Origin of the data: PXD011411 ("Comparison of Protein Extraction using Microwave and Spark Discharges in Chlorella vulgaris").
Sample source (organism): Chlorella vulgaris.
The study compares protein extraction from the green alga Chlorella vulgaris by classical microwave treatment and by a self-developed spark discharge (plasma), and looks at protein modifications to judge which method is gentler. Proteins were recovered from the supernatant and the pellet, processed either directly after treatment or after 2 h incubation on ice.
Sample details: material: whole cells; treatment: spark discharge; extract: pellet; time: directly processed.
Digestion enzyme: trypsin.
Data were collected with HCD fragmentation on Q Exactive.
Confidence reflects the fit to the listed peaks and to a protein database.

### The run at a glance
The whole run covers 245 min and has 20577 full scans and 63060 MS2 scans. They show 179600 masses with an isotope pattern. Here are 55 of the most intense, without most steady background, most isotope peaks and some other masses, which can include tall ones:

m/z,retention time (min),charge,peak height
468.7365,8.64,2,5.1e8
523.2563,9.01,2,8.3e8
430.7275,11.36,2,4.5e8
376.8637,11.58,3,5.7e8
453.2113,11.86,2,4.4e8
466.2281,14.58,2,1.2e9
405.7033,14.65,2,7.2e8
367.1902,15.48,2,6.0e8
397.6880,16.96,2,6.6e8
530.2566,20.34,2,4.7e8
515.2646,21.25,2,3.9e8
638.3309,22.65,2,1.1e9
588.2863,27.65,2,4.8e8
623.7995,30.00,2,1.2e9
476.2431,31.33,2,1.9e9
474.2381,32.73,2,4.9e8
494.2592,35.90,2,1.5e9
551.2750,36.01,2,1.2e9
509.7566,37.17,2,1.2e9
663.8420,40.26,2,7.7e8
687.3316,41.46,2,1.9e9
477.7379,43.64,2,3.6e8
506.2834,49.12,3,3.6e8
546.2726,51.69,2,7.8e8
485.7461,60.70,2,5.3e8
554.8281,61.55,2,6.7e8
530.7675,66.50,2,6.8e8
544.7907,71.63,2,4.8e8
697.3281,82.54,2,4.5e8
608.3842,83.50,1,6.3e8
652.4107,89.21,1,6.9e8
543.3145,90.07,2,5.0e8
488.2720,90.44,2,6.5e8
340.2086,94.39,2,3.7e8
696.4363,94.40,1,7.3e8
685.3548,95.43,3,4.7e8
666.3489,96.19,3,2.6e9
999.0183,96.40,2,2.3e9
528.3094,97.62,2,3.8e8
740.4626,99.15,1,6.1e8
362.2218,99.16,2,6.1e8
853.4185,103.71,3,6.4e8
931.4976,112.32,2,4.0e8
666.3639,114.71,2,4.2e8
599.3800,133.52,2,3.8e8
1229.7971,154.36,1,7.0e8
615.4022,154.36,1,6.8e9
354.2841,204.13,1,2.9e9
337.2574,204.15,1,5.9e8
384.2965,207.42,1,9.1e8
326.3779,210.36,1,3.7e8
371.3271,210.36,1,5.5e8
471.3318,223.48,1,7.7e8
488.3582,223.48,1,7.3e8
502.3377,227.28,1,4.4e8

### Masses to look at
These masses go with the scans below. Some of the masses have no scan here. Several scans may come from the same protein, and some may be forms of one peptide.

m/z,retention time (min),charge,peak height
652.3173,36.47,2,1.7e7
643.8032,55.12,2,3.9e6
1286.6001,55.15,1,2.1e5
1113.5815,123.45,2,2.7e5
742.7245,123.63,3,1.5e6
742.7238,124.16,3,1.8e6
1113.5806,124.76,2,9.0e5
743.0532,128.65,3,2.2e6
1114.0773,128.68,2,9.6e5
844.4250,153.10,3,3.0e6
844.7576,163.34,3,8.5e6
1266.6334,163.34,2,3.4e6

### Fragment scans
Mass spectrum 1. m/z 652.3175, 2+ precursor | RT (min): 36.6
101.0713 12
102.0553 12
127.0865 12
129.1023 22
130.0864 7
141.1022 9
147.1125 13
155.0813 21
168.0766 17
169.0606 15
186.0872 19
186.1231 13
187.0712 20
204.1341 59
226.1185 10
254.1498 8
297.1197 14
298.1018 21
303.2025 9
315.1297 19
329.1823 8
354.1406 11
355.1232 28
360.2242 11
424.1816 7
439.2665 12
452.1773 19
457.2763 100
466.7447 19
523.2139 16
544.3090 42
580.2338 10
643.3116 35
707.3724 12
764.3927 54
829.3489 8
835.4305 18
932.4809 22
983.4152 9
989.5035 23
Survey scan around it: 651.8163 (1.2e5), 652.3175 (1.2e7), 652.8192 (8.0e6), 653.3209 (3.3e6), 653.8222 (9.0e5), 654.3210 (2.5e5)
Fragment annotation:
147.1125  y1
204.1341  y2
303.2025  y3
360.2242  y4
457.2763  y5
544.3090  y6
707.3724  y7
764.3927  y8
835.4305  y9
932.4809  y10
466.7447  y10^2
989.5035  y11
186.0872  b2
315.1297  b3
129.1023  y1-H2O
130.0864  y1-NH3
186.1231  y2-H2O
168.0766  b2-H2O
169.0606  b2-NH3
297.1197  b3-H2O
298.1018  b3-NH3
354.1406  b4-H2O
355.1232  b4-NH3
452.1773  b5-NH3
523.2139  b6-NH3
580.2338  b7-NH3
829.3489  b9-H2O
983.4152  b11-H2O
101.0713  a1
643.3116  precursor-H2O^2
127.0865  internal-GP-CO
155.0813  internal-GP
187.0712  internal-GE
226.1185  internal-GPA
254.1498  internal-PGV
102.0553  immonium E
Candidates, best first:
  QGEGPAGYSPGVGK [confident, 99%]

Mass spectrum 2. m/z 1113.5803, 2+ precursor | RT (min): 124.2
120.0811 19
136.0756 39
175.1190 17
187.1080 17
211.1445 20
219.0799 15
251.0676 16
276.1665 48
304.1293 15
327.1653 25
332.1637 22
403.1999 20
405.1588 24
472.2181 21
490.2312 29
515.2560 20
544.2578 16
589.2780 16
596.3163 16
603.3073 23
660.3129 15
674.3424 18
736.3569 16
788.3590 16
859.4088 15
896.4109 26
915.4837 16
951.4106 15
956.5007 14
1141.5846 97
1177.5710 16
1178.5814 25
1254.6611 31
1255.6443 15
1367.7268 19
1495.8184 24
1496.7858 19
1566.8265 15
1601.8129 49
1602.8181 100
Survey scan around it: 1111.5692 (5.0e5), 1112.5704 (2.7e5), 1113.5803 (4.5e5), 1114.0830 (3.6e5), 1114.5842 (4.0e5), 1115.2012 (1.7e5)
Fragment annotation:
603.3073  y6
674.3424  y7
915.4837  y10
1141.5846  y12
1254.6611  y13
1495.8184  y16
1566.8265  y17
405.1588  b3
589.2780  b5
660.3129  b6
859.4088  b9
596.3163  b6-CH4SO
332.1637  internal-AM(ox)L
403.1999  internal-AM(ox)LA
Candidates, best first:
  WAM(ox)LAAAGAIIPEGLAANGADVK [probable, 90%]

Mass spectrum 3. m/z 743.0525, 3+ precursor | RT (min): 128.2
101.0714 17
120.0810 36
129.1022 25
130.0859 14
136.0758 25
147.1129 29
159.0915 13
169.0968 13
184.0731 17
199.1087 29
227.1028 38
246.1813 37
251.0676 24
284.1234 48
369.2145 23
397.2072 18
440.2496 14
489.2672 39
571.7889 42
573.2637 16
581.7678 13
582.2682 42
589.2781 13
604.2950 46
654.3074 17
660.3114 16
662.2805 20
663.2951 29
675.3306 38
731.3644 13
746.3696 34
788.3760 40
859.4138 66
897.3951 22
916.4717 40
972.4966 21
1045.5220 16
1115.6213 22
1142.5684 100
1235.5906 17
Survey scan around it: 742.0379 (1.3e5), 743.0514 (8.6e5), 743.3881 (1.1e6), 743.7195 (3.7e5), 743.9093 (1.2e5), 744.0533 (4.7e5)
Against scan 2, the neutral mass is about 0.99 Da heavier. Shared peaks include that scan's b5, b6 and b9. Moved by the same mass: that scan's y6 to 604.2950, y7 to 675.3306, y10 to 916.4717, y12 to 1142.5684.
Fragment annotation:
147.1129  y1
246.1813  y2
489.2672  y5
604.2950  y6
675.3306  y7
746.3696  y8
916.4717  y10
1045.5220  y11
1142.5684  y12
571.7889  y12^2
589.2781  b5
660.3114  b6
788.3760  b8
859.4138  b9
972.4966  b10
129.1022  y1-H2O
130.0859  y1-NH3
199.1087  internal-PE-CO
227.1028  internal-PE
284.1234  internal-PEG
397.2072  internal-IPEG
159.0915  immonium W
Candidates, best first:
  WAM(ox)LAAAGAIIPEGLAAN(deam)GADVK [probable, 85%]
  W(ox)AMLAAAGAIIPEGLAAN(deam)GADVK [unlikely, 15%]
The site of the modification is ambiguous.

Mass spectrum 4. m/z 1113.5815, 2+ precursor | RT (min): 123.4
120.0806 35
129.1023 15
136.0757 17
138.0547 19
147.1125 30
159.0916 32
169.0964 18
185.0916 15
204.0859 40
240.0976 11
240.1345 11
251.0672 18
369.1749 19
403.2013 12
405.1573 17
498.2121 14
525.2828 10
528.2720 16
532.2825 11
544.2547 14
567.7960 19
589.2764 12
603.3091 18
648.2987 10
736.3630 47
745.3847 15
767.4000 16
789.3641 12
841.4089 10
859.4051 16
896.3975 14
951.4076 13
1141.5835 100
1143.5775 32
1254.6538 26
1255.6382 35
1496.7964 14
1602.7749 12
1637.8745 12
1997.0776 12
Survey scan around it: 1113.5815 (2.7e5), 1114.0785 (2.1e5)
Same precursor as scan 2. The peaks in common include that scan's b3, b5, b9, y6, y12 and y13.
Fragment annotation:
147.1125  y1
603.3091  y6
745.3847  y8
1141.5835  y12
1254.6538  y13
1637.8745  y18
405.1573  b3
589.2764  b5
859.4051  b9
129.1023  y1-H2O
525.2828  b5-CH4SO
841.4089  b9-H2O
403.2013  internal-AM(ox)LA
159.0916  immonium W
Candidates, best first:
  WAM(ox)LAAAGAIIPEGLAANGADVK [probable, 90%]

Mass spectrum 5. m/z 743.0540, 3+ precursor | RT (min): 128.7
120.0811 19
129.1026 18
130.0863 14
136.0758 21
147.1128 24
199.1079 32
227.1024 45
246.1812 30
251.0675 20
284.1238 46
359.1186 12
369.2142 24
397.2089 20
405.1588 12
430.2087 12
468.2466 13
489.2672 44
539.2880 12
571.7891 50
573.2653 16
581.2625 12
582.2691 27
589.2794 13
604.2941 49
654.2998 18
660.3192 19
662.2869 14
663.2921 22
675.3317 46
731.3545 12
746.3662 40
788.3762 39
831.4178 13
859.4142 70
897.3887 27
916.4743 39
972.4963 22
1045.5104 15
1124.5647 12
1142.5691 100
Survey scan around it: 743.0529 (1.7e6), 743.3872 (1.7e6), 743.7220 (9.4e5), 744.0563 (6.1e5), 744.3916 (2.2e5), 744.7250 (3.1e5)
Same precursor as scan 3. Shared peaks include that scan's y5, y6, y7, y8, y10, y11, y12 and y12^2.
Fragment annotation:
147.1128  y1
246.1812  y2
489.2672  y5
604.2941  y6
675.3317  y7
746.3662  y8
916.4743  y10
1045.5104  y11
1142.5691  y12
571.7891  y12^2
405.1588  b3
589.2794  b5
660.3192  b6
731.3545  b7
788.3762  b8
859.4142  b9
972.4963  b10
129.1026  y1-H2O
130.0863  y1-NH3
1124.5647  y12-H2O
831.4178  a9
199.1079  internal-PE-CO
227.1024  internal-PE
284.1238  internal-PEG
359.1186  internal-N(deam)GAD
397.2089  internal-IPEG
468.2466  internal-PEGLA
Candidates, best first:
  WAM(ox)LAAAGAIIPEGLAAN(deam)GADVK [likely, 80%]
  W(ox)AMLAAAGAIIPEGLAAN(deam)GADVK [unlikely, 20%]
The site of the modification is ambiguous.

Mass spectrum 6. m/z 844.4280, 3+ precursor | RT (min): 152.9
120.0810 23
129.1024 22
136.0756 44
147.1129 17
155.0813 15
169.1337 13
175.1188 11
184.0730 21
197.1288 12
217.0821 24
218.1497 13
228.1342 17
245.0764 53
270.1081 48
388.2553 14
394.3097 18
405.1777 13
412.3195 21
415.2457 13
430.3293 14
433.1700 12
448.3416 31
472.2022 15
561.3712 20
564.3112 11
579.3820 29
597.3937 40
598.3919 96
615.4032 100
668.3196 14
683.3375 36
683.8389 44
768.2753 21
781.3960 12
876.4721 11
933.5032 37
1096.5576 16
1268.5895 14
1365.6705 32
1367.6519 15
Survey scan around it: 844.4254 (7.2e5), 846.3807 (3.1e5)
Fragment annotation:
147.1129  y1
218.1497  y2
388.2553  y4
598.3919  y6
933.5032  y9
1096.5576  y10
1365.6705  y13
683.3375  y13^2
245.0764  b2
472.2022  b4
668.3196  b6
129.1024  y1-H2O
217.0821  a2
155.0813  internal-PG
169.1337  internal-PV-CO
197.1288  internal-PV
228.1342  internal-IN
270.1081  internal-PGD
433.1700  internal-PGDY
136.0756  immonium Y
683.8389  y13^2 isotope
Candidates, best first:
  DEINPVLNGTLPGDYGYDPLGLAK [confident, 99%]

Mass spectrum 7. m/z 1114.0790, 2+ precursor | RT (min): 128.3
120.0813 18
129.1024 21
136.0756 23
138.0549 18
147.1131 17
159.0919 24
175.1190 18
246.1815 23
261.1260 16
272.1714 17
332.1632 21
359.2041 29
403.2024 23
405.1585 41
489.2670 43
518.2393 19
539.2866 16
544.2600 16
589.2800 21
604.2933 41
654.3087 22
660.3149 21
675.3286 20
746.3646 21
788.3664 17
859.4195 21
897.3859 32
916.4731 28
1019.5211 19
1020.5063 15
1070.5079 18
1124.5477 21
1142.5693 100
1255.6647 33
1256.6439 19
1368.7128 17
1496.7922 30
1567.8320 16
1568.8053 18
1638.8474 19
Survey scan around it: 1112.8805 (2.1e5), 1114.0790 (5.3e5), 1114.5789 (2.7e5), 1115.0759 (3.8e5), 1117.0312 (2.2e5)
Same neutral mass as scan 3, at another charge and at about the same time. Recurring here: scan 3's y1, y2, y5, y6, y7, y8, y10 and y12.
Fragment annotation:
147.1131  y1
246.1815  y2
489.2670  y5
604.2933  y6
675.3286  y7
746.3646  y8
916.4731  y10
1142.5693  y12
1255.6647  y13
1496.7922  y16
1567.8320  y17
1638.8474  y18
405.1585  b3
518.2393  b4
589.2800  b5
660.3149  b6
788.3664  b8
859.4195  b9
1368.7128  b14
129.1024  y1-H2O
1124.5477  y12-H2O
261.1260  internal-M(ox)L
332.1632  internal-AM(ox)L
403.2024  internal-AM(ox)LA
159.0919  immonium W
Candidates, best first:
  WAM(ox)LAAAGAIIPEGLAAN(deam)GADVK [likely, 75%]
  W(ox)AMLAAAGAIIPEGLAAN(deam)GADVK [unlikely, 25%]
The site of the modification is ambiguous.

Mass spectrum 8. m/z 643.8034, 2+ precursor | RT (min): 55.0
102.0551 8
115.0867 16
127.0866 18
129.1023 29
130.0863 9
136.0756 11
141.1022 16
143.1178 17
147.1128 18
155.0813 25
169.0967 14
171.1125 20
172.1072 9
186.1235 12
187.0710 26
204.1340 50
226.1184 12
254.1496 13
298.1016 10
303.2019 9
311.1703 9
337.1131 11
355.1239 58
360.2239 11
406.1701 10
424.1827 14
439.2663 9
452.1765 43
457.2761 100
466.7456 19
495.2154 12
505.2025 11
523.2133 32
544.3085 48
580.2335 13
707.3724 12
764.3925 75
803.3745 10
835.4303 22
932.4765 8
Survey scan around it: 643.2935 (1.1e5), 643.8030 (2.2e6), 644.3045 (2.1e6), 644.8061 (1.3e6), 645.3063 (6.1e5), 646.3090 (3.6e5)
Compared with scan 1, the neutral mass is about 17.03 Da lighter. Recurring here: scan 1's y4, y5, y6, y7, y8, y9, y10 and y10^2. Moved by the same mass: scan 1's b3 to 298.1016.
Fragment annotation:
147.1128  y1
204.1340  y2
303.2019  y3
360.2239  y4
457.2761  y5
544.3085  y6
707.3724  y7
764.3925  y8
835.4303  y9
932.4765  y10
466.7456  y10^2
298.1016  b3
355.1239  b4
452.1765  b5
523.2133  b6
580.2335  b7
129.1023  y1-H2O
130.0863  y1-NH3
186.1235  y2-H2O
337.1131  b4-H2O
505.2025  b6-H2O
424.1827  a5
495.2154  a6
127.0866  internal-GP-CO
141.1022  internal-PA-CO
155.0813  internal-GP
169.0967  internal-PA
187.0710  internal-GE
226.1184  internal-GPA
254.1496  internal-PGV
311.1703  internal-PGVG
102.0551  immonium E
136.0756  immonium Y
Candidates, best first:
  (pyro)-QGEGPAGYSPGVGK [confident, 99%]

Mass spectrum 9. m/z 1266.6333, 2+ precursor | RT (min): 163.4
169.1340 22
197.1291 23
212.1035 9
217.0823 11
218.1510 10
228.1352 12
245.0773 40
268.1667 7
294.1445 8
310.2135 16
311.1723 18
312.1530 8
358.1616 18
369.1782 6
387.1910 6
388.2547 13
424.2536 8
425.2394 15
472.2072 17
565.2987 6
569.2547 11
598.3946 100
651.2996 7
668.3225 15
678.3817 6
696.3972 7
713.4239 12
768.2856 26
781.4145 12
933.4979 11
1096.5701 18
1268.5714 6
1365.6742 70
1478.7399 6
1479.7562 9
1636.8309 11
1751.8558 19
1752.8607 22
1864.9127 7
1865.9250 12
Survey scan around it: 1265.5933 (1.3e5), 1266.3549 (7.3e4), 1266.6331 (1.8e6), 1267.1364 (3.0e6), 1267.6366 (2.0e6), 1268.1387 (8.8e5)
Against scan 6, the neutral mass is about 0.99 Da heavier. The peaks in common include that scan's b4, b6, y2, y4, y6, y9, y10 and y13.
Fragment annotation:
218.1510  y2
388.2547  y4
598.3946  y6
713.4239  y7
933.4979  y9
1096.5701  y10
1365.6742  y13
1478.7399  y14
1636.8309  y16
1751.8558  y17
1864.9127  y18
245.0773  b2
358.1616  b3
472.2072  b4
569.2547  b5
668.3225  b6
781.4145  b7
696.3972  y7-NH3
651.2996  b6-NH3
217.0823  a2
169.1340  internal-PV-CO
197.1291  internal-PV
212.1035  internal-NP
228.1352  internal-IN
268.1667  internal-LPG
310.2135  internal-PVL
311.1723  internal-NPV
387.1910  internal-LN(deam)GT
424.2536  internal-INPV
425.2394  internal-PVLN(deam)
1752.8607  y17 isotope
1865.9250  y18 isotope
Candidates, best first:
  DEINPVLN(deam)GTLPGDYGYDPLGLAK [confident, 98%]

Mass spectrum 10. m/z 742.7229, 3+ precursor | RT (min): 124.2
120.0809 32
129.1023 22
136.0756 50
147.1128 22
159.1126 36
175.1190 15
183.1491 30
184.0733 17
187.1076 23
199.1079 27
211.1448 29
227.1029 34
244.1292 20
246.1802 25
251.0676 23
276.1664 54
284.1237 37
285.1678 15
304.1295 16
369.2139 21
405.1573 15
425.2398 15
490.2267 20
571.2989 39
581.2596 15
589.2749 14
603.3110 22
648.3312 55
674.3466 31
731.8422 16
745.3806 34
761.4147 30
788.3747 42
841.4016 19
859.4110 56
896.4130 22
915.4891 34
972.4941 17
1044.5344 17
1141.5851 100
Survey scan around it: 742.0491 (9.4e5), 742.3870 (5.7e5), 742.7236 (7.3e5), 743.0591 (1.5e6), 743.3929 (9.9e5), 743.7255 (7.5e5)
Same neutral mass as scan 2, at another charge and at about the same time. Recurring here: scan 2's b3, b5, b9, y6, y7, y10 and y12.
Fragment annotation:
147.1128  y1
246.1802  y2
603.3110  y6
674.3466  y7
745.3806  y8
915.4891  y10
1044.5344  y11
1141.5851  y12
571.2989  y12^2
405.1573  b3
589.2749  b5
788.3747  b8
859.4110  b9
972.4941  b10
129.1023  y1-H2O
841.4016  b9-H2O
183.1491  internal-IP-CO
199.1079  internal-PE-CO
211.1448  internal-IP
227.1029  internal-PE
284.1237  internal-PEG
Candidates, best first:
  WAM(ox)LAAAGAIIPEGLAANGADVK [confident, 98%]

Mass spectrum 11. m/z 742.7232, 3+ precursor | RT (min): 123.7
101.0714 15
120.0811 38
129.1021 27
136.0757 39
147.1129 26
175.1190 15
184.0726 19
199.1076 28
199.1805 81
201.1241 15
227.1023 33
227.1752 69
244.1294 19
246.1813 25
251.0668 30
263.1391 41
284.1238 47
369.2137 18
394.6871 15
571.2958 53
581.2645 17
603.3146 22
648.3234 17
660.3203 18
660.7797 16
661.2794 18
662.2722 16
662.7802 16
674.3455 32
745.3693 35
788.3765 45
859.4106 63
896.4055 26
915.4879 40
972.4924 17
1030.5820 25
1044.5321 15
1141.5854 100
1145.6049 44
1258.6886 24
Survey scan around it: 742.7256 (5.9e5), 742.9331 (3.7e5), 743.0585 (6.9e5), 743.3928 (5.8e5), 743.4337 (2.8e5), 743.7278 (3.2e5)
The same neutral mass as scan 4, at another charge and at about the same time. Recurring here: scan 4's b9, y1, y6 and y12.
Fragment annotation:
147.1129  y1
246.1813  y2
603.3146  y6
674.3455  y7
915.4879  y10
1044.5321  y11
1141.5854  y12
571.2958  y12^2
660.3203  b6
788.3765  b8
859.4106  b9
972.4924  b10
129.1021  y1-H2O
284.1238  internal-PEG
Candidates, best first:
  WAM(ox)LAAAGAIIPEGLAANGADVK [confident, 98%]

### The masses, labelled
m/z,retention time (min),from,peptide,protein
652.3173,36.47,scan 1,QGEGPAGYSPGVGK,"Chlorophyll a-b binding protein, chloroplastic (A0A9D4TYD8)"
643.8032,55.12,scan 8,(pyro)-QGEGPAGYSPGVGK,"Chlorophyll a-b binding protein, chloroplastic (A0A9D4TYD8)"
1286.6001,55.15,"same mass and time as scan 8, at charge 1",(pyro)-QGEGPAGYSPGVGK,"Chlorophyll a-b binding protein, chloroplastic (A0A9D4TYD8)"
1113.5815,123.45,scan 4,WAM(ox)LAAAGAIIPEGLAANGADVK,"Chlorophyll a-b binding protein, chloroplastic (A0A9D4TYD8)"
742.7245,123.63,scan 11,WAM(ox)LAAAGAIIPEGLAANGADVK,"Chlorophyll a-b binding protein, chloroplastic (A0A9D4TYD8)"
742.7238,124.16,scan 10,WAM(ox)LAAAGAIIPEGLAANGADVK,"Chlorophyll a-b binding protein, chloroplastic (A0A9D4TYD8)"
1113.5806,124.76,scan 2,WAM(ox)LAAAGAIIPEGLAANGADVK,"Chlorophyll a-b binding protein, chloroplastic (A0A9D4TYD8)"
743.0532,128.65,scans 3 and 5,WAM(ox)LAAAGAIIPEGLAAN(deam)GADVK (site uncertain),"Chlorophyll a-b binding protein, chloroplastic (A0A9D4TYD8)"
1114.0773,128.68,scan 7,WAM(ox)LAAAGAIIPEGLAAN(deam)GADVK (site uncertain),"Chlorophyll a-b binding protein, chloroplastic (A0A9D4TYD8)"
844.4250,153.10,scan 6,DEINPVLNGTLPGDYGYDPLGLAK,"Chlorophyll a-b binding protein, chloroplastic (A0A9D4TYD8)"
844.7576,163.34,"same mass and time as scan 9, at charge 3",DEINPVLN(deam)GTLPGDYGYDPLGLAK,"Chlorophyll a-b binding protein, chloroplastic (A0A9D4TYD8)"
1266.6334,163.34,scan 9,DEINPVLN(deam)GTLPGDYGYDPLGLAK,"Chlorophyll a-b binding protein, chloroplastic (A0A9D4TYD8)"

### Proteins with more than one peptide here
- Scans 1, 2, 3, 4, 5, 6, 7, 8, 9, 10 and 11: 3 peptides of Chlorophyll a-b binding protein, chloroplastic (D9Q98_000506, A0A9D4TYD8). These scans cover residues 71-94, 112-134 and 187-200 of its 291 residues.